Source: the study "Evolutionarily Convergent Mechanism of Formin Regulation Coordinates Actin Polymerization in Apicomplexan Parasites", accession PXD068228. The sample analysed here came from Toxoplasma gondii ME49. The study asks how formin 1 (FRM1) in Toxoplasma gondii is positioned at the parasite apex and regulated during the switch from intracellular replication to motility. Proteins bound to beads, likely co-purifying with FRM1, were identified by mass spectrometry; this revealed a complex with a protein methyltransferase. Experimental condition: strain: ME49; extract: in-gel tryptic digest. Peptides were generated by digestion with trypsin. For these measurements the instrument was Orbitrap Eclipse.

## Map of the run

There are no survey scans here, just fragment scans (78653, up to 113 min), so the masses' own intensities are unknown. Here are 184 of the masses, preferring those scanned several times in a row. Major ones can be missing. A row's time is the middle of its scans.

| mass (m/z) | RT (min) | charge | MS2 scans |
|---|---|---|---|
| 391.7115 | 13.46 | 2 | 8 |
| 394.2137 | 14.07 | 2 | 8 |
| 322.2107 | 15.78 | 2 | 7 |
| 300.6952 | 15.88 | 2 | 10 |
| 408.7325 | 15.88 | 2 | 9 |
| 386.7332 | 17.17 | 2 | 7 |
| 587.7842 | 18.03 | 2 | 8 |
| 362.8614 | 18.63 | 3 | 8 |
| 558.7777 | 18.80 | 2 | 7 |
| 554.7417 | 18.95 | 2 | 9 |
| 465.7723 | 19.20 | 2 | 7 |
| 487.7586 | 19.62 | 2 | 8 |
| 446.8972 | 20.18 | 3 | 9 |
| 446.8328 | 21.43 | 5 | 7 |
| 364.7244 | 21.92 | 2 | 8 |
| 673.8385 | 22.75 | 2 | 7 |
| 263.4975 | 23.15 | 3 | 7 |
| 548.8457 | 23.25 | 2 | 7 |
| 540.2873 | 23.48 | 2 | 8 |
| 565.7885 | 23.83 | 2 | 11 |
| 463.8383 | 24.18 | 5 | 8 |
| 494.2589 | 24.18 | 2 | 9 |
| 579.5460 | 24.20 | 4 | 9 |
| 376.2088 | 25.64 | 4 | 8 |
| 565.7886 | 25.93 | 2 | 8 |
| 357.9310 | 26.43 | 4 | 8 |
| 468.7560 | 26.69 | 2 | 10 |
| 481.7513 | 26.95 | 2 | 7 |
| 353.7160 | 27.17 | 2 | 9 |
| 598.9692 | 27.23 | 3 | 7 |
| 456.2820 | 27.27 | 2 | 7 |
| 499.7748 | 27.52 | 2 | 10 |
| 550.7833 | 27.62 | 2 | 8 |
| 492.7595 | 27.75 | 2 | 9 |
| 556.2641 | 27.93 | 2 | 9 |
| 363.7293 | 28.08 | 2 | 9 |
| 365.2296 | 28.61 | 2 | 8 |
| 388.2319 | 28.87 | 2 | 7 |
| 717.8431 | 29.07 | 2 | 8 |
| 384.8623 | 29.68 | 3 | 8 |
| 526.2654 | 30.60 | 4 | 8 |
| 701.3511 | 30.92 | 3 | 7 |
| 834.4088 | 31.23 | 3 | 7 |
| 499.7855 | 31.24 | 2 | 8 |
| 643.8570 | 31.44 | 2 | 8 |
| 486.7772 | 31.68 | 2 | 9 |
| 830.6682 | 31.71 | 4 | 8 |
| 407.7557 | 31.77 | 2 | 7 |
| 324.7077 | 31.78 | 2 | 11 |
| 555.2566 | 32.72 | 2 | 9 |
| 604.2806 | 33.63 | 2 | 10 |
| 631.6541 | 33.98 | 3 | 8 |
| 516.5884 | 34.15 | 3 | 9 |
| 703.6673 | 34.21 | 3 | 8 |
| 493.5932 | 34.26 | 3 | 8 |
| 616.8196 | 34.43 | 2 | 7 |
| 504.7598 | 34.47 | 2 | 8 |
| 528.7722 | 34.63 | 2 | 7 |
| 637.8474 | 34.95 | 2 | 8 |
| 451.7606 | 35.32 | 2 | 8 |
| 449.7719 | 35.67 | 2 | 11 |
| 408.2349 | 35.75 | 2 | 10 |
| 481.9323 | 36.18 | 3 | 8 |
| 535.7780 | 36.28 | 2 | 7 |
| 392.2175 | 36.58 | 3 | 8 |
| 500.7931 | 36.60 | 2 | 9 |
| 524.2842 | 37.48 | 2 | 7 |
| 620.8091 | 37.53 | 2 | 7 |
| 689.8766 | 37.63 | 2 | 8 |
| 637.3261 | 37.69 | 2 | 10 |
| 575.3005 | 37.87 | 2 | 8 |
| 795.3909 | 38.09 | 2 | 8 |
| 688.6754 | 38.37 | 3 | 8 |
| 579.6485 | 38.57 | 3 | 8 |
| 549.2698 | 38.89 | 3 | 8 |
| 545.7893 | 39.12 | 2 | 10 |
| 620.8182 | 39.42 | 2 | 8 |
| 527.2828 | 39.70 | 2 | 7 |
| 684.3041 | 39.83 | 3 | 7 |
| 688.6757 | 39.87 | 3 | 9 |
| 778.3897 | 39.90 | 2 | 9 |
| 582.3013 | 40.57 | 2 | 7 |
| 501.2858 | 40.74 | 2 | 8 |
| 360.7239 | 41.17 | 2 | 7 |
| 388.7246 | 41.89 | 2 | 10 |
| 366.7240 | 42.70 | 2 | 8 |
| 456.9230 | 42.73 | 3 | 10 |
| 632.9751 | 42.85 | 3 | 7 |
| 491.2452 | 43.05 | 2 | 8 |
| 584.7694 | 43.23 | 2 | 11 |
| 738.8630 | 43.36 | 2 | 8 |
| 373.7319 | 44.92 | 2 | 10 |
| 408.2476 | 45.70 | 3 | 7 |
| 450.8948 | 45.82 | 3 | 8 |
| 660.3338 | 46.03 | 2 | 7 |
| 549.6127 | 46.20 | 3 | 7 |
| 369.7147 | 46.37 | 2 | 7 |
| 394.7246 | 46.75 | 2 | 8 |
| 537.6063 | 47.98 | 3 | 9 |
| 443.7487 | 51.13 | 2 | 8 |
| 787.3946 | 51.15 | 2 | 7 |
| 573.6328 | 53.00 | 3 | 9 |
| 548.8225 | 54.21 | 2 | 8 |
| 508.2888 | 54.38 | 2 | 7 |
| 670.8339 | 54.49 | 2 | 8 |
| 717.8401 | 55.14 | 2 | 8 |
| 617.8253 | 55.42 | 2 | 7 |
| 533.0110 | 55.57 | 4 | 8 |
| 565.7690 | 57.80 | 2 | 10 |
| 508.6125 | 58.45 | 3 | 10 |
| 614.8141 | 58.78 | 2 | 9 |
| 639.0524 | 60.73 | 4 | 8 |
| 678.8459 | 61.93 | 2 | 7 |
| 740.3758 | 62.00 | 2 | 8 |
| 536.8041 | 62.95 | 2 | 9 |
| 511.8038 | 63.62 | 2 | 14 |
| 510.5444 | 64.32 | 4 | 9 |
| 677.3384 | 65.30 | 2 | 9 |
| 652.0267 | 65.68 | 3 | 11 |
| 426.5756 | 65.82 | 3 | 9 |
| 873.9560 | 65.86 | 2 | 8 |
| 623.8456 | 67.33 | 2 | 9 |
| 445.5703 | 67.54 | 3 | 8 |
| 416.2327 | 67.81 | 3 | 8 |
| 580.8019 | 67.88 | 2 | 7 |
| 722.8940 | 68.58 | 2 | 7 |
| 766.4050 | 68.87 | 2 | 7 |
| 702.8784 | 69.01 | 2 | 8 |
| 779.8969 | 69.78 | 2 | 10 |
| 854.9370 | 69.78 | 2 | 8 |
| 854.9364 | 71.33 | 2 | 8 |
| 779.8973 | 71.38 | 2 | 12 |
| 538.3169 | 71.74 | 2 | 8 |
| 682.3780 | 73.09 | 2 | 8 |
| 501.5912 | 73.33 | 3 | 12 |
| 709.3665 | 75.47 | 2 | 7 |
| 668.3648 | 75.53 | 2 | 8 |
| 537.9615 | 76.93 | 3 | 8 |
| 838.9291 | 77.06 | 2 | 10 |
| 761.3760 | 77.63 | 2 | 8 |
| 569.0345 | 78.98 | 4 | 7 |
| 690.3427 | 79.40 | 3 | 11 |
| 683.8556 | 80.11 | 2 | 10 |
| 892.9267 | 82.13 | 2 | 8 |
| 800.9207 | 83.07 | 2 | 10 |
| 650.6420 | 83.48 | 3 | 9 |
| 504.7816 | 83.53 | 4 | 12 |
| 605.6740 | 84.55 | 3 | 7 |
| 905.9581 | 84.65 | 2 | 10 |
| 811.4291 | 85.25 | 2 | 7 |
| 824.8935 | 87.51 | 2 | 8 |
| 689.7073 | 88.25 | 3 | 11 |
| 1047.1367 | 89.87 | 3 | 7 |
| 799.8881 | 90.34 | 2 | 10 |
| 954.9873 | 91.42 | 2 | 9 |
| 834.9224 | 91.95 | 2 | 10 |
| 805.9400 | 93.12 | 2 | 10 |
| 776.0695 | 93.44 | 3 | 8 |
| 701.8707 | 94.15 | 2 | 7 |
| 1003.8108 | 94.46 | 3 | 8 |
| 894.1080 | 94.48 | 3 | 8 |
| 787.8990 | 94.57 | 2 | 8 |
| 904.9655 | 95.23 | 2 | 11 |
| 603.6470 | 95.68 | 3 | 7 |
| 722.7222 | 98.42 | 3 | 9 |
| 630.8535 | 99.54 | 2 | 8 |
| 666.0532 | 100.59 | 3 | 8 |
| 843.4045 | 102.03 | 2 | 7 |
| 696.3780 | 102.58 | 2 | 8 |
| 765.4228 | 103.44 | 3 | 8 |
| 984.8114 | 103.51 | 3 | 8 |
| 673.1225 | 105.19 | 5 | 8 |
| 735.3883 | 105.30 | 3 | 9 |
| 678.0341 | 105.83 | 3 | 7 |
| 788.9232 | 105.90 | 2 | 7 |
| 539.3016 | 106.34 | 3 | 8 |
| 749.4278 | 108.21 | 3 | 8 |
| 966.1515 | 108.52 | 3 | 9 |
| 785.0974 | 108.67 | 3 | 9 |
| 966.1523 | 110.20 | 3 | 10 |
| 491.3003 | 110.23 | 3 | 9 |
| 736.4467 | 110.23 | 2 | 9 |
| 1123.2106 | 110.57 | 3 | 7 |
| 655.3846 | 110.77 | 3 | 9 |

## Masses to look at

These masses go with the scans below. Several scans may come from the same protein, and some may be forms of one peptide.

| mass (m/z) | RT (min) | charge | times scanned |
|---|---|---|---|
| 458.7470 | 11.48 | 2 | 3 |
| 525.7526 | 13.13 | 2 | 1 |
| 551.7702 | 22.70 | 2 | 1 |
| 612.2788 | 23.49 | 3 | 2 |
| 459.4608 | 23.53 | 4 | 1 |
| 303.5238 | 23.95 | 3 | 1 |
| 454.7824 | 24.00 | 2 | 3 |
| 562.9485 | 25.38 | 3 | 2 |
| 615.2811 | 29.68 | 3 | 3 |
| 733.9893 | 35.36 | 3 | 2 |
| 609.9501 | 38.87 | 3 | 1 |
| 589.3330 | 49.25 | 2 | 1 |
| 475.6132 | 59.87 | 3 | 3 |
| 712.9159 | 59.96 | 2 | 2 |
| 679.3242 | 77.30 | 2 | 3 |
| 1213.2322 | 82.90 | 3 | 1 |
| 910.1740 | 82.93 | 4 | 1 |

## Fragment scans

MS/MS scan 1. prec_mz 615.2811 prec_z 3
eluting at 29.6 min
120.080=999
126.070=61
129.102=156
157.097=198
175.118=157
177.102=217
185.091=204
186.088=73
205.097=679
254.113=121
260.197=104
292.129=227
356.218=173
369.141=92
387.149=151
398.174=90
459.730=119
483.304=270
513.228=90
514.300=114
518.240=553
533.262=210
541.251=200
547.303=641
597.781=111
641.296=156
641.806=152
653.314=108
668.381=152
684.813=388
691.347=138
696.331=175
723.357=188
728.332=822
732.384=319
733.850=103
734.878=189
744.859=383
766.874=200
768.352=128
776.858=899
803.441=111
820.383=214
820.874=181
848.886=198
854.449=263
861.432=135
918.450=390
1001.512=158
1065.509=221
Proposed peptide: FGSPSSSEFGEGQPM[+15.9949]KR - almost certain
Source protein: N-acyl-phosphatidylethanolamine-hydrolyzing phospholipase D family protein (TGME49_320490, A0A125YX08)
Peak labels:
immonium F: 120.080
internal SP-CO: 157.097
y_1: 175.118
a_2: 177.102
internal SP: 185.091
internal GQ: 186.088
b_2: 205.097
b_3: 292.129
y_8++: 459.730
y_4-CH4SO: 483.304
y_14+++: 518.240
y_9++: 533.262
y_4: 547.303
y_10++: 597.781
y_11++: 641.296
y_6-CH4SO: 668.381
y_12++: 684.813
y_13-CH4SO++: 696.331
y_13++: 728.332
y_6: 732.384
y_14-CH4SO++: 744.859
y_14-NH3++: 768.352
y_14++: 776.858
y_15++: 820.383
y_16++: 848.886
y_8-CH4SO: 854.449
y_7: 861.432
y_8: 918.450
y_9-CH4SO: 1001.512
y_9: 1065.509

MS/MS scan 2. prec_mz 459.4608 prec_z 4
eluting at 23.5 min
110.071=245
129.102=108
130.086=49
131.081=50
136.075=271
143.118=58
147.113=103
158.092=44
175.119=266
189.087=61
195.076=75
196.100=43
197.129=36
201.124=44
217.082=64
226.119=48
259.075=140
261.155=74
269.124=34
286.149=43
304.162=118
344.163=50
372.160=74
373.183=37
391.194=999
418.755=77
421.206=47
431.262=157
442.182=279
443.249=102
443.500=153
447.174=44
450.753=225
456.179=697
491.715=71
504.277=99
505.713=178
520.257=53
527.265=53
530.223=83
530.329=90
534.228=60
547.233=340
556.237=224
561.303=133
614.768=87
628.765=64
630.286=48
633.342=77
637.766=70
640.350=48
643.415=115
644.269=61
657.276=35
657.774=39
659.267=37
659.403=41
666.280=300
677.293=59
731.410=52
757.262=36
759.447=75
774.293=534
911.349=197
Proposed peptide: REEDEDHVTYGISER - almost certain
Source protein: N-acyl-phosphatidylethanolamine-hydrolyzing phospholipase D family protein (TGME49_320490, A0A125YX08)
Peak labels:
immonium H: 110.071
immonium Y: 136.075
y_1-NH3: 158.092
y_1: 175.119
internal SE-CO: 189.087
y_3++: 196.100
internal VT: 201.124
internal SE: 217.082
b_2-NH3: 269.124
b_2: 286.149
y_2: 304.162
y_3-H2O: 373.183
y_3: 391.194
internal VTYG: 421.206
b_7-H2O++: 447.174
b_7++: 456.179
y_4: 504.277
b_8++: 505.713
b_4: 530.223
b_9-H2O++: 547.233
b_9++: 556.237
y_5: 561.303
b_10-H2O++: 628.765
b_10++: 637.766
b_11-H2O++: 657.276
b_11-NH3++: 657.774
b_5: 659.267
b_11++: 666.280
b_6-NH3: 757.262
b_6: 774.293
b_7: 911.349

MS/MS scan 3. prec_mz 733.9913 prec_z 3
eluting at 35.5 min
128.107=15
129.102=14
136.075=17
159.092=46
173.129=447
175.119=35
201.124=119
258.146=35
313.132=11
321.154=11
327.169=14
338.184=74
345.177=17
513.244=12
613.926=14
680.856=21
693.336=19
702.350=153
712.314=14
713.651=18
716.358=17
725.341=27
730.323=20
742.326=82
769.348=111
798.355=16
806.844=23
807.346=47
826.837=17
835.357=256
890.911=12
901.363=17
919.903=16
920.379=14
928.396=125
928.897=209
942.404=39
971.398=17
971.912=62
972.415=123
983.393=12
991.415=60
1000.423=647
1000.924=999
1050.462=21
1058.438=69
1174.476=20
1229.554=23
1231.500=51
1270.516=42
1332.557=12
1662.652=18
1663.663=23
Proposed peptide: TVGSWGEGRPDSSDGGSTEYR - almost certain
Source protein: N-acyl-phosphatidylethanolamine-hydrolyzing phospholipase D family protein (TGME49_320490, A0A125YX08)
Peak labels:
immonium Y: 136.075
immonium W: 159.092
a_2: 173.129
y_1: 175.119
b_2: 201.124
b_3: 258.146
y_2-NH3: 321.154
b_4-H2O: 327.169
y_2: 338.184
b_4: 345.177
b_5-H2O: 513.244
y_14++: 742.326
y_7: 769.348
y_15++: 806.844
y_16-NH3++: 826.837
y_16++: 835.357
y_17++: 928.396
y_17++ 13C: 928.897
y_9: 971.398
y_18++: 971.912
y_18++ 13C: 972.415
y_19-H2O++: 991.415
y_19++: 1000.423
y_19++ 13C: 1000.924
y_10: 1058.438
b_12: 1229.554
y_12: 1270.516

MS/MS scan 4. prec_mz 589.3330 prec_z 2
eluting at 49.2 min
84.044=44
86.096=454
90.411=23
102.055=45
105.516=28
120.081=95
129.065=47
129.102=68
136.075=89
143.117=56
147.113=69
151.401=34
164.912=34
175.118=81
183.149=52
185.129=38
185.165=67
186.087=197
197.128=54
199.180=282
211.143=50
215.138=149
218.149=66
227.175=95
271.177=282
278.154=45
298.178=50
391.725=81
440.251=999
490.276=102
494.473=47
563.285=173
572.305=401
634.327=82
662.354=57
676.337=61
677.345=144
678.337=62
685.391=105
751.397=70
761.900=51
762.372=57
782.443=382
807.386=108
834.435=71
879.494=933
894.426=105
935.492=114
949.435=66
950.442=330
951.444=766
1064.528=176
Proposed peptide: AGGLPPLPEQAK - almost certain
Source protein: N-acyl-phosphatidylethanolamine-hydrolyzing phospholipase D family protein (TGME49_320490, A0A125YX08)
Peak labels:
immonium E-H2O: 84.044
immonium L/I: 86.096
immonium E: 102.055
b_2: 129.065
y_1-H2O: 129.102
y_1: 147.113
internal LP-CO: 183.149
b_3: 186.087
internal LP: 211.143
y_2: 218.149
y_7++: 391.725
y_8++: 440.251
y_5: 572.305
internal PPLPEQ: 662.354
y_6: 685.391
y_7: 782.443
y_8: 879.494
Probable co-eluting peptide: ELTSLAPSTMK (2+), giving y_2 278.154, y_5 563.285, y_6 634.327, y_8 834.435, y_9 935.492

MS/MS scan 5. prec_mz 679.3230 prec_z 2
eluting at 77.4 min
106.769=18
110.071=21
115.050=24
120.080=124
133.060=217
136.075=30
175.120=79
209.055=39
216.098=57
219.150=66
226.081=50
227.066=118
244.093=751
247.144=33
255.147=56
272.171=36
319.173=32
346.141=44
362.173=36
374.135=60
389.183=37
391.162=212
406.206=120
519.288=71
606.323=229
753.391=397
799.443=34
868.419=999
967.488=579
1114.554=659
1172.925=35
Proposed peptide: DQFVDFSLSGSR - almost certain
Source protein: N-acyl-phosphatidylethanolamine-hydrolyzing phospholipase D family protein (TGME49_320490, A0A125YX08)
Peak labels:
immonium F: 120.080
y_1: 175.120
a_2: 216.098
internal FV-CO: 219.150
b_2-H2O: 226.081
b_2-NH3: 227.066
b_2: 244.093
internal FV: 247.144
y_3: 319.173
internal FVD: 362.173
b_3-NH3: 374.135
y_4-NH3: 389.183
b_3: 391.162
y_4: 406.206
y_5: 519.288
y_6: 606.323
y_7: 753.391
y_8: 868.419
y_9: 967.488
y_10: 1114.554

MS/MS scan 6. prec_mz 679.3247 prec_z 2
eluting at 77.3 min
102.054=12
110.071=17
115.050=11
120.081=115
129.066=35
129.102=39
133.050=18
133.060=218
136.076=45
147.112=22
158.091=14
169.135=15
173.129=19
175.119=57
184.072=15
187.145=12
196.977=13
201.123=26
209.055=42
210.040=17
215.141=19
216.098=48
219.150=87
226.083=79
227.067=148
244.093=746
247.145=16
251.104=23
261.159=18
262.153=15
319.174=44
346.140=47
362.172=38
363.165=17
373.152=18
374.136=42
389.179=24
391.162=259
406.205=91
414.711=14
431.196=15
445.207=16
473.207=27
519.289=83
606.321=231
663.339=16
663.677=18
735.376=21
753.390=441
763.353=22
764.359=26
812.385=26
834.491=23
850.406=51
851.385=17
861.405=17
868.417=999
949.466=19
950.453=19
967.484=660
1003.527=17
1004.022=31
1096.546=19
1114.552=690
Same precursor as scan 5 and at about the same time. Recurring here: scan 5's y_3, y_4, y_5, y_6, y_7, y_8, y_9 and y_10.
Proposed peptide: DQFVDFSLSGSR - almost certain
Source protein: N-acyl-phosphatidylethanolamine-hydrolyzing phospholipase D family protein (TGME49_320490, A0A125YX08)
Peak labels:
immonium F: 120.081
y_1-NH3: 158.091
internal SL-CO: 173.129
y_1: 175.119
internal SL: 201.123
a_2: 216.098
internal FV-CO: 219.150
b_2-H2O: 226.083
b_2-NH3: 227.067
b_2: 244.093
internal FV: 247.145
y_2: 262.153
y_3: 319.174
internal FVD: 362.172
a_3: 363.165
b_3-H2O: 373.152
b_3-NH3: 374.136
y_4-NH3: 389.179
b_3: 391.162
y_4: 406.205
b_4-NH3: 473.207
y_5: 519.289
y_6: 606.321
y_7-H2O: 735.376
y_7: 753.390
y_8-H2O: 850.406
y_8-NH3: 851.385
y_8: 868.417
y_9-NH3: 950.453
y_9: 967.484
y_10-H2O: 1096.546
y_10: 1114.552

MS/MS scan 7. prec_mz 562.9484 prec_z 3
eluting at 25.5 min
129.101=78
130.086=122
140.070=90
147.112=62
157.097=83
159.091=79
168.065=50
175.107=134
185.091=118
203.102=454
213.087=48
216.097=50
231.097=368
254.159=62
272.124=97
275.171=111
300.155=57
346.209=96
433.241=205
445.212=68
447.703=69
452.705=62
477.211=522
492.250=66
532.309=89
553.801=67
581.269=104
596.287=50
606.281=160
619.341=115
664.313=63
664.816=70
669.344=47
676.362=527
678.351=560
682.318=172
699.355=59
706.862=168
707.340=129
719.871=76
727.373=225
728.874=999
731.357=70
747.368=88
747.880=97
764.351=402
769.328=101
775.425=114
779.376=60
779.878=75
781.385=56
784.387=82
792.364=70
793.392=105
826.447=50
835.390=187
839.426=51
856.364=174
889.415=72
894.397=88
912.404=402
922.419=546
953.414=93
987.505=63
Proposed peptide: TETPRDPDVGSVSAGAK - almost certain
Source protein: N-acyl-phosphatidylethanolamine-hydrolyzing phospholipase D family protein (TGME49_320490, A0A125YX08)
Peak labels:
y_1-H2O: 129.101
y_1-NH3: 130.086
y_1: 147.112
internal VG: 157.097
a_2: 203.102
b_2-H2O: 213.087
internal SAG: 216.097
b_2: 231.097
internal PR: 254.159
internal DVG: 272.124
y_3: 275.171
y_4: 346.209
y_5: 433.241
b_8-H2O++: 447.703
y_6: 532.309
internal PRDPD: 581.269
y_7: 619.341
y_14-H2O++: 669.344
y_8: 676.362
y_14++: 678.351
b_6-H2O: 682.318
y_15-H2O++: 719.871
y_15++: 728.874
y_9: 775.425
b_7-H2O: 779.376
y_16-H2O++: 784.387
y_16++: 793.392
b_8-H2O: 894.397
b_8: 912.404
y_11: 987.505

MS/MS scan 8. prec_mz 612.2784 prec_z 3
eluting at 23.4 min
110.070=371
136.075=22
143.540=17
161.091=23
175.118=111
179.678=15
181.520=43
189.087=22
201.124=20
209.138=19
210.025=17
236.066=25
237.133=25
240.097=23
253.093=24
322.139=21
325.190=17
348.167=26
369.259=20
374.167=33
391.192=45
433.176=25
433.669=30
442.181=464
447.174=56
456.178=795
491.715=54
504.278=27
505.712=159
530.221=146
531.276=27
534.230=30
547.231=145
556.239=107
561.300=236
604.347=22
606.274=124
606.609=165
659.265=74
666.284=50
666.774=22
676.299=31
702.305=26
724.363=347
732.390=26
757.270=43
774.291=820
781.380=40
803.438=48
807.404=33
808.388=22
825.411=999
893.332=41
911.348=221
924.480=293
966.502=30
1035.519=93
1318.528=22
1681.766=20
The same neutral mass as scan 2, at another charge and at about the same time. Recurring here: that scan's b_7++, b_8++, b_9++, b_11++, y_1, y_3, y_4 and y_5.
Proposed peptide: REEDEDHVTYGISER - almost certain
Source protein: N-acyl-phosphatidylethanolamine-hydrolyzing phospholipase D family protein (TGME49_320490, A0A125YX08)
Peak labels:
immonium H: 110.070
immonium Y: 136.075
y_1: 175.118
internal VT: 201.124
internal HV-CO: 209.138
internal HV: 237.133
internal DH: 253.093
internal TYG: 322.139
y_3-NH3: 374.167
y_3: 391.192
b_7-H2O++: 447.174
b_7++: 456.178
y_4: 504.278
b_8++: 505.712
b_4: 530.221
y_9++: 531.276
b_9-H2O++: 547.231
b_9++: 556.239
y_5: 561.300
p-H2O+++: 606.274
p-NH3+++: 606.609
b_5: 659.265
b_11++: 666.284
y_12-NH3++: 702.305
y_6: 724.363
b_6-NH3: 757.270
b_6: 774.291
y_7-H2O: 807.404
y_7-NH3: 808.388
y_7: 825.411
b_7-H2O: 893.332
b_7: 911.348
y_8: 924.480

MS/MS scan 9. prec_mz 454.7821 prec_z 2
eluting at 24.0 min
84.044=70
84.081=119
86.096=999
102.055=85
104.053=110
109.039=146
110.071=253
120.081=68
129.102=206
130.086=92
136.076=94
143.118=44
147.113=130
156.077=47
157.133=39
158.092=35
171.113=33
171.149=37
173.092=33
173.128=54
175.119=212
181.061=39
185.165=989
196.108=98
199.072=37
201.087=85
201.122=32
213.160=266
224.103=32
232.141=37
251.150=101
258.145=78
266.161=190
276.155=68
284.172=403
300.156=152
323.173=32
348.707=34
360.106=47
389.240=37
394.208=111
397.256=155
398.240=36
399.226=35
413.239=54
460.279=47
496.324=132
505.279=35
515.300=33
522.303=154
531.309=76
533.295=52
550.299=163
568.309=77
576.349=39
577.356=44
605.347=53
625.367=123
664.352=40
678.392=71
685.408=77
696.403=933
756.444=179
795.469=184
Proposed peptide: LVAEVLHK - almost certain
Source protein: N-acyl-phosphatidylethanolamine-hydrolyzing phospholipase D family protein (TGME49_320490, A0A125YX08)
Peak labels:
immonium E-H2O: 84.044
immonium K-NH3: 84.081
immonium L/I: 86.096
immonium E: 102.055
immonium H: 110.071
y_1-H2O: 129.102
y_1-NH3: 130.086
internal VA-CO: 143.118
y_1: 147.113
internal VA: 171.113
internal AE-CO: 173.092
a_2: 185.165
internal AE: 201.087
b_2: 213.160
internal LH: 251.150
y_2-H2O: 266.161
y_2: 284.172
internal VAE: 300.156
y_6++: 348.707
y_3: 397.256
y_7++: 398.240
internal VAEV: 399.226
b_4: 413.239
y_4: 496.324
y_5: 625.367
y_6-H2O: 678.392
y_6: 696.403
y_7: 795.469

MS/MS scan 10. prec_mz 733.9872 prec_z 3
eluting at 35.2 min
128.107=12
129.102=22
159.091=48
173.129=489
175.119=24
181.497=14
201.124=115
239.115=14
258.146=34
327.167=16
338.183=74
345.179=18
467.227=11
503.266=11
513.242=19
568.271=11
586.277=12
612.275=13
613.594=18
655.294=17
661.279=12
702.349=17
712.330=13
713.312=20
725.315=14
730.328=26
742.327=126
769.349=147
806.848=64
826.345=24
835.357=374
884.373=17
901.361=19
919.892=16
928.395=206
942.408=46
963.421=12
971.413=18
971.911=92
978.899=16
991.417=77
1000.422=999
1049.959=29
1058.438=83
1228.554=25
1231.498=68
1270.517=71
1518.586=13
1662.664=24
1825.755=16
The same precursor as scan 3 and at about the same time. Shared peaks include scan 3's y_10, y_12, y_14++, y_15++, y_16++, y_17++, y_18++ and y_19++.
Proposed peptide: TVGSWGEGRPDSSDGGSTEYR - almost certain
Source protein: N-acyl-phosphatidylethanolamine-hydrolyzing phospholipase D family protein (TGME49_320490, A0A125YX08)
Peak labels:
immonium W: 159.091
a_2: 173.129
y_1: 175.119
b_2: 201.124
b_3: 258.146
b_4-H2O: 327.167
y_2: 338.183
b_4: 345.179
y_3: 467.227
b_5-H2O: 513.242
y_4: 568.271
y_6: 712.330
y_14++: 742.327
y_7: 769.349
y_15++: 806.848
y_16-H2O++: 826.345
y_16++: 835.357
y_8: 884.373
y_17-NH3++: 919.892
y_17++: 928.395
y_9: 971.413
y_18++: 971.911
y_19-H2O++: 991.417
y_19++: 1000.422
y_20++: 1049.959
y_10: 1058.438
y_12: 1270.517

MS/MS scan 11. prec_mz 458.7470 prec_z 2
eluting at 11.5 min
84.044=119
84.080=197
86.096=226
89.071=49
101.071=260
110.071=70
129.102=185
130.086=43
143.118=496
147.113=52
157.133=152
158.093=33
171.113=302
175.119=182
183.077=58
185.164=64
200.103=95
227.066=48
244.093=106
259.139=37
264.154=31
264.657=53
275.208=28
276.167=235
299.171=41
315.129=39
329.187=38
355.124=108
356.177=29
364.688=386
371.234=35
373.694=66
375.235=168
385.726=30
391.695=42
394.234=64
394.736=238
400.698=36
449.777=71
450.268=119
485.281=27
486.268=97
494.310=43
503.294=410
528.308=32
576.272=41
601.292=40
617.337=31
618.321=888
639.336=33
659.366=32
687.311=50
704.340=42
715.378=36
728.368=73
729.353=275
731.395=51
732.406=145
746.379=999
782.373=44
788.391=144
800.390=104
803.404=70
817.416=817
Proposed peptide: VAQDQVTR - almost certain
Source protein: N-acyl-phosphatidylethanolamine-hydrolyzing phospholipase D family protein (TGME49_320490, A0A125YX08)
Peak labels:
immonium Q-NH3: 84.044
immonium Q: 101.071
a_2: 143.118
y_1-NH3: 158.093
b_2: 171.113
y_1: 175.119
internal AQ: 200.103
internal QD: 244.093
y_2-NH3: 259.139
y_2: 276.167
b_3: 299.171
internal AQD: 315.129
y_6-H2O++: 364.688
y_6++: 373.694
y_3: 375.235
y_7-NH3++: 400.698
y_4-H2O: 485.281
y_4-NH3: 486.268
y_4: 503.294
y_5-NH3: 601.292
y_5: 618.321
y_6-H2O: 728.368
y_6-NH3: 729.353
y_6: 746.379
y_7-NH3: 800.390
y_7: 817.416

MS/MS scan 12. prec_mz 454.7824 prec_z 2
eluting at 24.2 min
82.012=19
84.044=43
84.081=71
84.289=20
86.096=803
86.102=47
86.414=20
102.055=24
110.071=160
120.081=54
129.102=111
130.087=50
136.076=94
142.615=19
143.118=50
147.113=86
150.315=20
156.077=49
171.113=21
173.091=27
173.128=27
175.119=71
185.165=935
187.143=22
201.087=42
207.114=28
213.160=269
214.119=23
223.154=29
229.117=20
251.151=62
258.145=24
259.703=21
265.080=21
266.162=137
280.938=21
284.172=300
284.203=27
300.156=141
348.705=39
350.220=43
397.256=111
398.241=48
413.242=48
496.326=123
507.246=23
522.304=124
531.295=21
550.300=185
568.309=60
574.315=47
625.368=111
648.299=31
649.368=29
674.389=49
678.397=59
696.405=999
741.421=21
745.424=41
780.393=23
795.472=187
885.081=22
Same precursor as scan 9 and at about the same time. The peaks in common include scan 9's y_2, y_3, y_4, y_5, y_6, y_6++, y_7 and y_7++.
Proposed peptide: LVAEVLHK - almost certain
Source protein: N-acyl-phosphatidylethanolamine-hydrolyzing phospholipase D family protein (TGME49_320490, A0A125YX08)
Peak labels:
immonium E-H2O: 84.044
immonium K-NH3: 84.081
immonium L/I: 86.096
immonium E: 102.055
immonium H: 110.071
y_1-H2O: 129.102
y_1-NH3: 130.087
internal VA-CO: 143.118
y_1: 147.113
internal VA: 171.113
internal AE-CO: 173.091
a_2: 185.165
internal AE: 201.087
b_2: 213.160
internal LH-CO: 223.154
internal EV: 229.117
internal LH: 251.151
y_2-H2O: 266.162
y_2: 284.172
internal VAE: 300.156
y_6++: 348.705
internal VLH: 350.220
y_3: 397.256
y_7++: 398.241
b_4: 413.242
y_4: 496.326
y_5: 625.368
y_6-H2O: 678.397
y_6: 696.405
y_7: 795.472

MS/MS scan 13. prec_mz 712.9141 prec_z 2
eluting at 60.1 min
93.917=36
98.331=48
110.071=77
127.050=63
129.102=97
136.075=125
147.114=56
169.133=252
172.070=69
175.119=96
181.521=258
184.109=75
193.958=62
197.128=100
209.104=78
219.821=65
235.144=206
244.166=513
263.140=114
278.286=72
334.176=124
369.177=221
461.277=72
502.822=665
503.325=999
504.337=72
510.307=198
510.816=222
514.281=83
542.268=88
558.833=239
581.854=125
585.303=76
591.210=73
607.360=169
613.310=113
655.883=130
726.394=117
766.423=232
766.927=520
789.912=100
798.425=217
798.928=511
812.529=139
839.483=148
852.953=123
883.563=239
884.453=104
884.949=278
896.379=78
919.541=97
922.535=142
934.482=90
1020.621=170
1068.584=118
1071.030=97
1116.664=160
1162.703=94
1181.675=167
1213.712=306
Proposed peptide: YVAAHALLTQLPK - almost certain
Source protein: N-acyl-phosphatidylethanolamine-hydrolyzing phospholipase D family protein (TGME49_320490, A0A125YX08)
Peak labels:
immonium H: 110.071
y_1-H2O: 129.102
immonium Y: 136.075
y_1: 147.114
a_2: 235.144
y_2: 244.166
b_2: 263.140
b_3: 334.176
y_9++: 510.816
a_5: 514.281
b_5: 542.268
y_11++: 581.854
b_6: 613.310
b_7: 726.394
y_7: 812.529
b_8: 839.483
y_8: 883.563
y_9: 1020.621
b_10: 1068.584
y_11: 1162.703
b_11: 1181.675

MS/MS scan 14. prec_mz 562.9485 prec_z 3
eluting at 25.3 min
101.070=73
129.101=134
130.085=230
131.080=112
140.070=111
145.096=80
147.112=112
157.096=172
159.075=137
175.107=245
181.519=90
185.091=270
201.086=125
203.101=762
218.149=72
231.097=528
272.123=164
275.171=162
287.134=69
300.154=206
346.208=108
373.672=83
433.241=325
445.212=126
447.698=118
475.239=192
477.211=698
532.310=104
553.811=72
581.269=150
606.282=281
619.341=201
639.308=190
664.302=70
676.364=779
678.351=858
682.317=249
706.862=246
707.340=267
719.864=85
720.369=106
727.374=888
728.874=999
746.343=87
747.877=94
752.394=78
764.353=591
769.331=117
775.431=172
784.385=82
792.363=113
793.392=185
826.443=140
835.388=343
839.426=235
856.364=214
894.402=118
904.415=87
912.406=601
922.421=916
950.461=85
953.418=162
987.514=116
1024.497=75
The same precursor as scan 7 and at about the same time. The peaks in common include that scan's y_6, y_7, y_8, y_9, y_11, y_14++, y_15++ and y_16++.
Proposed peptide: TETPRDPDVGSVSAGAK - almost certain
Source protein: N-acyl-phosphatidylethanolamine-hydrolyzing phospholipase D family protein (TGME49_320490, A0A125YX08)
Peak labels:
y_1-H2O: 129.101
y_1-NH3: 130.085
internal SA-CO: 131.080
y_1: 147.112
internal VG: 157.096
internal SA: 159.075
a_2: 203.101
y_2: 218.149
b_2: 231.097
internal DVG: 272.123
y_3: 275.171
internal SAGA: 287.134
y_4: 346.208
y_5: 433.241
b_8-H2O++: 447.698
y_6: 532.310
internal PRDPD: 581.269
y_7: 619.341
y_8: 676.364
y_14++: 678.351
b_6-H2O: 682.317
y_15-H2O++: 719.864
y_15-H2O++ 13C: 720.369
y_15++: 728.874
y_9: 775.431
y_16-H2O++: 784.385
y_16++: 793.392
b_8-H2O: 894.402
b_8: 912.406
y_11: 987.514

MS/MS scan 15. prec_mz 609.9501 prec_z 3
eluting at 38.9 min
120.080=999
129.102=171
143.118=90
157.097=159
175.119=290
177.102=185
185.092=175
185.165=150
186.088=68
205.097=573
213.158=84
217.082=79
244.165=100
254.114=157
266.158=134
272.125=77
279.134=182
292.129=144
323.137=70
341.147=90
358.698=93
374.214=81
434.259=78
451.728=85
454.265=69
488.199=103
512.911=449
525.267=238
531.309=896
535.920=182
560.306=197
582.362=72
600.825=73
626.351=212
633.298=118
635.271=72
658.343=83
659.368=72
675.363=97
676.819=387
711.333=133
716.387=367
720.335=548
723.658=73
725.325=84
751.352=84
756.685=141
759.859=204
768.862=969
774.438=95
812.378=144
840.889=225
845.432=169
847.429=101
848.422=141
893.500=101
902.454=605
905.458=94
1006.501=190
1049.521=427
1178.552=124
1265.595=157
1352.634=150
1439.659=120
Against scan 1, this peptide measures about 15.99 Da lighter. Shared peaks include scan 1's b_2, b_3 and y_1. Shifted by that mass, divided by the ion's charge: scan 1's y_4 to 531.309, y_6 to 716.387, y_7 to 845.432, y_8 to 902.454, y_8++ to 451.728.
Proposed peptide: FGSPSSSEFGEGQPMKR - almost certain
Source protein: N-acyl-phosphatidylethanolamine-hydrolyzing phospholipase D family protein (TGME49_320490, A0A125YX08)
Peak labels:
immonium F: 120.080
internal SP-CO: 157.097
y_1: 175.119
a_2: 177.102
internal SP: 185.092
internal GQ: 186.088
b_2: 205.097
internal SE: 217.082
internal SPS-H2O: 254.114
y_4++: 266.158
internal SPS: 272.125
b_3: 292.129
y_6++: 358.698
y_3: 434.259
y_8++: 451.728
internal PSSSE: 488.199
y_14+++: 512.911
y_9++: 525.267
y_4: 531.309
y_11++: 633.298
internal PSSSEF: 635.271
y_5: 659.368
y_12++: 676.819
y_13-H2O++: 711.333
y_6: 716.387
y_13++: 720.335
y_14-H2O++: 759.859
y_14++: 768.862
y_15++: 812.378
y_16++: 840.889
y_7: 845.432
y_8: 902.454
y_9: 1049.521
y_10: 1178.552
y_11: 1265.595
y_12: 1352.634
y_13: 1439.659

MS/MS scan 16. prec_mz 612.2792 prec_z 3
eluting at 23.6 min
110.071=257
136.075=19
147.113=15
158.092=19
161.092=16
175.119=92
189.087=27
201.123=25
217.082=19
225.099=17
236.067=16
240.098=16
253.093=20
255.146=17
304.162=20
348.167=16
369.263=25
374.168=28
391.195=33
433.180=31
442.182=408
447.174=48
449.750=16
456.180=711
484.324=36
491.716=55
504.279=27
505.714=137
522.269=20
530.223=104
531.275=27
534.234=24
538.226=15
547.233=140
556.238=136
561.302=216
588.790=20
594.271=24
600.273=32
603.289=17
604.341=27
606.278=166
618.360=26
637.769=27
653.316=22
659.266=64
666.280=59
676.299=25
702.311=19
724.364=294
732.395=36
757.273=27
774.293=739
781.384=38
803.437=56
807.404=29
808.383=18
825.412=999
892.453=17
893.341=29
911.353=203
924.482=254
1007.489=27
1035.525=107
Same neutral mass as scan 2, in a different charge state and at about the same time. Recurring here: that scan's b_9++, b_10++, b_11++, y_1, y_2, y_3, y_4 and y_5.
Proposed peptide: REEDEDHVTYGISER - almost certain
Source protein: N-acyl-phosphatidylethanolamine-hydrolyzing phospholipase D family protein (TGME49_320490, A0A125YX08)
Peak labels:
immonium H: 110.071
immonium Y: 136.075
y_1-NH3: 158.092
y_1: 175.119
internal SE-CO: 189.087
internal VT: 201.123
internal SE: 217.082
internal DH-CO: 225.099
internal DH: 253.093
y_2: 304.162
y_3-NH3: 374.168
y_3: 391.195
b_7-H2O++: 447.174
b_7++: 456.180
y_4: 504.279
b_8++: 505.714
y_9-H2O++: 522.269
b_4: 530.223
y_9++: 531.275
b_9-H2O++: 547.233
b_9++: 556.238
y_5: 561.302
y_10++: 588.790
p-H2O+++: 606.278
b_10++: 637.769
y_11++: 653.316
b_5: 659.266
b_11++: 666.280
y_12-NH3++: 702.311
y_6: 724.364
b_6-NH3: 757.273
b_6: 774.293
y_7-H2O: 807.404
y_7-NH3: 808.383
y_7: 825.412
b_7-H2O: 893.341
b_7: 911.353
y_8: 924.482

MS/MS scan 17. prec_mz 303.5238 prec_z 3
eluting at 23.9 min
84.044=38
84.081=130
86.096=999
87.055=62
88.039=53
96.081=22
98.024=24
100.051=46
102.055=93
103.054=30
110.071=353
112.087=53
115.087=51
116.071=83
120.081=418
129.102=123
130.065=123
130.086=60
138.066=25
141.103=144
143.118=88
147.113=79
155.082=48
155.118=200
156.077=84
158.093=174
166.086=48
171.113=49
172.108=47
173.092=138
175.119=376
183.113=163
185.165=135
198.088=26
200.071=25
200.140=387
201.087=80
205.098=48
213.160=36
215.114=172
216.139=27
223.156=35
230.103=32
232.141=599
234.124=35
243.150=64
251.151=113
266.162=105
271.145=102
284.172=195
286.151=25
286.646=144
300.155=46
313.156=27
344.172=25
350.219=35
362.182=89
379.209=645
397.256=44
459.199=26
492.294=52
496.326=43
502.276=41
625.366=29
The same neutral mass as scan 9, at another charge and at about the same time. The peaks in common include scan 9's b_2, y_1, y_2, y_3, y_4 and y_5.
Proposed peptide: LVAEVLHK - almost certain
Source protein: N-acyl-phosphatidylethanolamine-hydrolyzing phospholipase D family protein (TGME49_320490, A0A125YX08)
Peak labels:
immonium E-H2O: 84.044
immonium K-NH3: 84.081
immonium L/I: 86.096
immonium E: 102.055
immonium H: 110.071
y_1-H2O: 129.102
y_1-NH3: 130.086
y_1: 147.113
a_2: 185.165
b_2: 213.160
y_2-H2O: 266.162
y_2: 284.172
internal VAE: 300.155
internal VLH: 350.219
y_3: 397.256
y_4: 496.326
y_5: 625.366

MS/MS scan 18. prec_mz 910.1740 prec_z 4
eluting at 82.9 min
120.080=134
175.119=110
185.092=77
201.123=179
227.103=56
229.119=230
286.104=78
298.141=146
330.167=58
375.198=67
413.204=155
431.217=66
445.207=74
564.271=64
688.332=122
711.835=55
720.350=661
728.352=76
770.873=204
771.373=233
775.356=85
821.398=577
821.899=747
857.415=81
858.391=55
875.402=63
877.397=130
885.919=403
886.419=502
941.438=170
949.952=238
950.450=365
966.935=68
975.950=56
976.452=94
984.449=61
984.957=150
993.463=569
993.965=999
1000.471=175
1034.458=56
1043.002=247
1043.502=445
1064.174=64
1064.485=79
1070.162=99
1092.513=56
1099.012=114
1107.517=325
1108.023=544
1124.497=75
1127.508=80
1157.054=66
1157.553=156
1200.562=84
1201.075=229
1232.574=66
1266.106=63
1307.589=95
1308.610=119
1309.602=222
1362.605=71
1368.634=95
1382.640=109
Proposed peptide: VETTPEAFFSESVEVSQETTPGREPQSPSEAER - almost certain
Source protein: N-acyl-phosphatidylethanolamine-hydrolyzing phospholipase D family protein (TGME49_320490, A0A125YX08)
Peak labels:
immonium F: 120.080
y_1: 175.119
internal SP: 185.092
a_2: 201.123
internal PE: 227.103
b_2: 229.119
internal PEA: 298.141
b_3: 330.167
y_3: 375.198
b_4-H2O: 413.204
b_4: 431.217
internal PEAF: 445.207
y_6: 688.332
y_13-NH3++: 711.835
y_13++: 720.350
b_7: 728.352
y_14++: 770.873
y_14++ 13C: 771.373
y_7: 775.356
y_15++: 821.398
y_15++ 13C: 821.899
b_8-H2O: 857.415
y_16-NH3++: 877.397
y_16++: 885.919
y_16++ 13C: 886.419
y_17-NH3++: 941.438
y_17++: 949.952
y_17++ 13C: 950.450
y_18-H2O++: 984.449
y_18-NH3++: 984.957
y_18++: 993.463
y_18++ 13C: 993.965
y_9: 1000.471
y_19++: 1043.002
y_19++ 13C: 1043.502
y_20-NH3++: 1099.012
y_20++: 1107.517
y_20++ 13C: 1108.023
y_21++: 1157.054
y_21++ 13C: 1157.553
y_22++: 1200.562
b_12-H2O: 1307.589
y_24++: 1308.610

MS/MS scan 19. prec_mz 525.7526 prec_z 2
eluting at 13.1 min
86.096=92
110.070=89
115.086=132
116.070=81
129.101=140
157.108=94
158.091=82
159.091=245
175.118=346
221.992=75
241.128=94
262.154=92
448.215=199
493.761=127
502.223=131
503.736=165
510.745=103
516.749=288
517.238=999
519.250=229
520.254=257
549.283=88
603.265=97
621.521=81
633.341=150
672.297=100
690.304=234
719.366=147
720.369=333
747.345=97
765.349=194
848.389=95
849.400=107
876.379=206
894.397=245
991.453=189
Proposed peptide: RESETSWR - almost certain
Source protein: N-acyl-phosphatidylethanolamine-hydrolyzing phospholipase D family protein (TGME49_320490, A0A125YX08)
Peak labels:
y_1-H2O: 157.108
y_1-NH3: 158.091
immonium W: 159.091
y_1: 175.118
b_4: 502.223
p-H2O++: 516.749
p-NH3++: 517.238
y_4: 549.283
b_5: 603.265
b_6-H2O: 672.297
b_6: 690.304
y_6-H2O: 747.345
y_6: 765.349
a_7: 848.389
b_7: 876.379
y_7: 894.397

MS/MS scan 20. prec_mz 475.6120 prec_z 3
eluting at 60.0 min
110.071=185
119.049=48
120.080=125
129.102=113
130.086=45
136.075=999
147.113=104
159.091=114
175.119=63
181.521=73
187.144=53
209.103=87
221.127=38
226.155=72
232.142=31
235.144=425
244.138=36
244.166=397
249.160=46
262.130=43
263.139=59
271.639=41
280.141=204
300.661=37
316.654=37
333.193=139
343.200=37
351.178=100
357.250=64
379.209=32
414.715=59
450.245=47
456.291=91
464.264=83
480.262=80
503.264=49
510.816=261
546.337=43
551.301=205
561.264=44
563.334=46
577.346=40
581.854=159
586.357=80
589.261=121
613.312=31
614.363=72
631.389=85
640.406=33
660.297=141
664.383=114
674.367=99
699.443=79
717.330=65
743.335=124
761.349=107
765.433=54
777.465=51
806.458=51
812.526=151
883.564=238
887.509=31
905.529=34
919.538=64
The same neutral mass as scan 13, at another charge and at about the same time. Shared peaks include scan 13's b_2, b_6, y_1, y_2, y_7, y_8, y_9++ and y_11++.
Proposed peptide: YVAAHALLTQLPK - almost certain
Source protein: N-acyl-phosphatidylethanolamine-hydrolyzing phospholipase D family protein (TGME49_320490, A0A125YX08)
Peak labels:
immonium H: 110.071
y_1-H2O: 129.102
y_1-NH3: 130.086
immonium Y: 136.075
y_1: 147.113
internal AH: 209.103
y_2-H2O: 226.155
a_2: 235.144
y_2: 244.166
b_2: 263.139
b_5++: 271.639
internal AAH: 280.141
internal LTQ: 343.200
internal AAHA: 351.178
y_3: 357.250
internal VAAH: 379.209
y_9++: 510.816
y_10++: 546.337
y_11++: 581.854
y_5: 586.357
b_6: 613.312
y_12++: 631.389
y_6: 699.443
y_7: 812.526
y_8: 883.564

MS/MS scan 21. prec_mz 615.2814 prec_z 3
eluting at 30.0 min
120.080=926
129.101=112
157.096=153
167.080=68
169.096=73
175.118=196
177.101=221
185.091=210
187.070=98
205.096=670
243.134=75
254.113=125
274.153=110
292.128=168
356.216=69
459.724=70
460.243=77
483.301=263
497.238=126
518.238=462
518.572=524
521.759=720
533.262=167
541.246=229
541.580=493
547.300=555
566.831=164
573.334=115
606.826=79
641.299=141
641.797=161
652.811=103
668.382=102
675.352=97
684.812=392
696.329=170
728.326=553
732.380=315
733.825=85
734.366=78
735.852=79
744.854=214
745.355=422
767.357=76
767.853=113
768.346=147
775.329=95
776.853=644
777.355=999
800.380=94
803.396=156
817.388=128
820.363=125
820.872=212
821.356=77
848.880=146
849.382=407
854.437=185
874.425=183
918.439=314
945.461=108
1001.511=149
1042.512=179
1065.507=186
The same precursor as scan 1 and at about the same time. Recurring here: that scan's y_9, y_9++, y_11++, y_12++, y_13++, y_14++, y_14+++ and y_16++.
Proposed peptide: FGSPSSSEFGEGQPM[+15.9949]KR - almost certain
Source protein: N-acyl-phosphatidylethanolamine-hydrolyzing phospholipase D family protein (TGME49_320490, A0A125YX08)
Peak labels:
immonium F: 120.080
internal SP-CO: 157.096
internal SP-H2O: 167.080
y_1: 175.118
a_2: 177.101
internal SP: 185.091
internal GE: 187.070
b_2: 205.096
y_4++: 274.153
b_3: 292.128
y_8++: 459.724
y_4-CH4SO: 483.301
y_14+++: 518.238
y_14+++ 13C: 518.572
y_9++: 533.262
y_4: 547.300
y_11++: 641.299
y_11++ 13C: 641.797
y_12-CH4SO++: 652.811
y_6-CH4SO: 668.382
y_5: 675.352
y_12++: 684.812
y_13-CH4SO++: 696.329
y_13++: 728.326
y_6: 732.380
y_14-CH4SO++: 744.854
y_14-H2O++: 767.853
y_14-NH3++: 768.346
y_14++: 776.853
y_14++ 13C: 777.355
y_15++: 820.363
y_15++ 13C: 820.872
y_16++: 848.880
y_8: 918.439
y_9-CH4SO: 1001.511
y_9: 1065.507

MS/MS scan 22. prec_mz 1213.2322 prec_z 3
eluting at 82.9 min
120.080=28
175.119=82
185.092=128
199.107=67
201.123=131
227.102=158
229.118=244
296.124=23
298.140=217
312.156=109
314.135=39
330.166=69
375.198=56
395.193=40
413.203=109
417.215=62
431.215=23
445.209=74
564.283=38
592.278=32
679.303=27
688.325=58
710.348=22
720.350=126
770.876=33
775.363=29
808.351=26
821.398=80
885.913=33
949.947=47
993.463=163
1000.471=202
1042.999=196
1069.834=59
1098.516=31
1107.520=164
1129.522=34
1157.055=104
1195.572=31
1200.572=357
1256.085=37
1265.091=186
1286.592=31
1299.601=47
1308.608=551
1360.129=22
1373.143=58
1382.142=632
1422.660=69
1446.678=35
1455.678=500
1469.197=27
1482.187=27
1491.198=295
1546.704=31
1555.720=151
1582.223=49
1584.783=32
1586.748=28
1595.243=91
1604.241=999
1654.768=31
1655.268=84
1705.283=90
Same neutral mass as scan 18, at another charge and at about the same time. The peaks in common include scan 18's y_16++, y_17++, y_18++, y_19++, y_20++, y_21++, y_22++ and y_24++.
Proposed peptide: VETTPEAFFSESVEVSQETTPGREPQSPSEAER - almost certain
Source protein: N-acyl-phosphatidylethanolamine-hydrolyzing phospholipase D family protein (TGME49_320490, A0A125YX08)
Peak labels:
immonium F: 120.080
y_1: 175.119
internal SP: 185.092
internal TP: 199.107
a_2: 201.123
internal PE: 227.102
b_2: 229.118
internal PSE-H2O: 296.124
internal PEA: 298.140
b_3-H2O: 312.156
internal PSE: 314.135
b_3: 330.166
y_3: 375.198
b_4-H2O: 413.203
b_4: 431.215
internal PEAF: 445.209
internal PEAFF: 592.278
y_6: 688.325
y_13++: 720.350
y_14++: 770.876
y_7: 775.363
y_15++: 821.398
y_16++: 885.913
y_17++: 949.947
y_18++: 993.463
y_9: 1000.471
y_19++: 1042.999
y_20-H2O++: 1098.516
y_20++: 1107.520
y_10: 1129.522
y_21++: 1157.055
y_22++: 1200.572
y_23-H2O++: 1256.085
y_23++: 1265.091
y_24-H2O++: 1299.601
y_24++: 1308.608
y_25-H2O++: 1373.143
y_25++: 1382.142
y_13-NH3: 1422.660
y_26-H2O++: 1446.678
y_26++: 1455.678
y_27-H2O++: 1482.187
y_27++: 1491.198
y_28-H2O++: 1546.704
y_28++: 1555.720
y_29-H2O++: 1595.243
y_29++: 1604.241
y_30++: 1654.768
y_30++ 13C: 1655.268
y_31++: 1705.283

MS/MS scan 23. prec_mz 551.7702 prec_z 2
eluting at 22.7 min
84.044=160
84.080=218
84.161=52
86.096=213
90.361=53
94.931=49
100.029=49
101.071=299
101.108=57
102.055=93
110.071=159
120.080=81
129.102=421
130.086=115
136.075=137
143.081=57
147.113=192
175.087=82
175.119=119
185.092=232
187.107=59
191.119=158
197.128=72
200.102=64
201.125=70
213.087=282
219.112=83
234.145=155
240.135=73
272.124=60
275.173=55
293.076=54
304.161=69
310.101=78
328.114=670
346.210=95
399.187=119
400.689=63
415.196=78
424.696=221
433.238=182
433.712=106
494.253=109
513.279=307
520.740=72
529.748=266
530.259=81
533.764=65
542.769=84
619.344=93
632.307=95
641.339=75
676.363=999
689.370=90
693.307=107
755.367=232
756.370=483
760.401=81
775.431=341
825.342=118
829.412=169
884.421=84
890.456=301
Relative to scan 7, this peptide measures about 584.30 Da lighter. The peaks in common include that scan's y_1, y_3, y_4, y_5, y_7, y_8 and y_9. Moved by the same mass: scan 7's b_8 to 328.114 (b_3 here).
Proposed peptide: DPDVGSVSAGAK - almost certain
Source protein: N-acyl-phosphatidylethanolamine-hydrolyzing phospholipase D family protein (TGME49_320490, A0A125YX08)
Peak labels:
immonium K-NH3: 84.080
immonium K: 101.108
y_1-H2O: 129.102
y_1-NH3: 130.086
y_1: 147.113
a_2: 185.092
internal AGA: 200.102
y_2-NH3: 201.125
b_2: 213.087
internal DVG: 272.124
y_3: 275.173
b_3-H2O: 310.101
b_3: 328.114
y_4: 346.210
y_5: 433.238
y_11++: 494.253
p-H2O++: 542.769
y_7: 619.344
y_8: 676.363
y_9: 775.431
y_10: 890.456

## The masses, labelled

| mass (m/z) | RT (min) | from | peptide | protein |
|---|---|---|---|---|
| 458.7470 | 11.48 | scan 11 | VAQDQVTR | N-acyl-phosphatidylethanolamine-hydrolyzing phospholipase D family protein (A0A125YX08) |
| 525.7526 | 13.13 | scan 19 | RESETSWR | N-acyl-phosphatidylethanolamine-hydrolyzing phospholipase D family protein (A0A125YX08) |
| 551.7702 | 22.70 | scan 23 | DPDVGSVSAGAK | N-acyl-phosphatidylethanolamine-hydrolyzing phospholipase D family protein (A0A125YX08) |
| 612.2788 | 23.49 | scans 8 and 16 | REEDEDHVTYGISER | N-acyl-phosphatidylethanolamine-hydrolyzing phospholipase D family protein (A0A125YX08) |
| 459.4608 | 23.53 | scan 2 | REEDEDHVTYGISER | N-acyl-phosphatidylethanolamine-hydrolyzing phospholipase D family protein (A0A125YX08) |
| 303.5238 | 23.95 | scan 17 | LVAEVLHK | N-acyl-phosphatidylethanolamine-hydrolyzing phospholipase D family protein (A0A125YX08) |
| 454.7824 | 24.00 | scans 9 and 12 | LVAEVLHK | N-acyl-phosphatidylethanolamine-hydrolyzing phospholipase D family protein (A0A125YX08) |
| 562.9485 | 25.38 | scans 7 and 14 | TETPRDPDVGSVSAGAK | N-acyl-phosphatidylethanolamine-hydrolyzing phospholipase D family protein (A0A125YX08) |
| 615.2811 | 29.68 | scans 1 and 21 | FGSPSSSEFGEGQPM[+15.9949]KR | N-acyl-phosphatidylethanolamine-hydrolyzing phospholipase D family protein (A0A125YX08) |
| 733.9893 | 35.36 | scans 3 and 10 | TVGSWGEGRPDSSDGGSTEYR | N-acyl-phosphatidylethanolamine-hydrolyzing phospholipase D family protein (A0A125YX08) |
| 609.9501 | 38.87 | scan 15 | FGSPSSSEFGEGQPMKR | N-acyl-phosphatidylethanolamine-hydrolyzing phospholipase D family protein (A0A125YX08) |
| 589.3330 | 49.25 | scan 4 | AGGLPPLPEQAK | N-acyl-phosphatidylethanolamine-hydrolyzing phospholipase D family protein (A0A125YX08) |
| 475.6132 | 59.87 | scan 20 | YVAAHALLTQLPK | N-acyl-phosphatidylethanolamine-hydrolyzing phospholipase D family protein (A0A125YX08) |
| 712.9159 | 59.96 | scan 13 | YVAAHALLTQLPK | N-acyl-phosphatidylethanolamine-hydrolyzing phospholipase D family protein (A0A125YX08) |
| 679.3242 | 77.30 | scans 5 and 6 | DQFVDFSLSGSR | N-acyl-phosphatidylethanolamine-hydrolyzing phospholipase D family protein (A0A125YX08) |
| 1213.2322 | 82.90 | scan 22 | VETTPEAFFSESVEVSQETTPGREPQSPSEAER | N-acyl-phosphatidylethanolamine-hydrolyzing phospholipase D family protein (A0A125YX08) |
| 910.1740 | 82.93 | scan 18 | VETTPEAFFSESVEVSQETTPGREPQSPSEAER | N-acyl-phosphatidylethanolamine-hydrolyzing phospholipase D family protein (A0A125YX08) |

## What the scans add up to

- Scans 1, 2, 3, 4, 5, 6, 7, 8, 9, 10, 11, 12, 13, 14, 15, 16, 17, 18, 19, 20, 21, 22 and 23: 12 peptides of N-acyl-phosphatidylethanolamine-hydrolyzing phospholipase D family protein (TGME49_320490, A0A125YX08). These scans cover residues 769-781, 809-837, 853-869, 871-911, 917-945, 955-969 and 973-992 of its 1134 residues.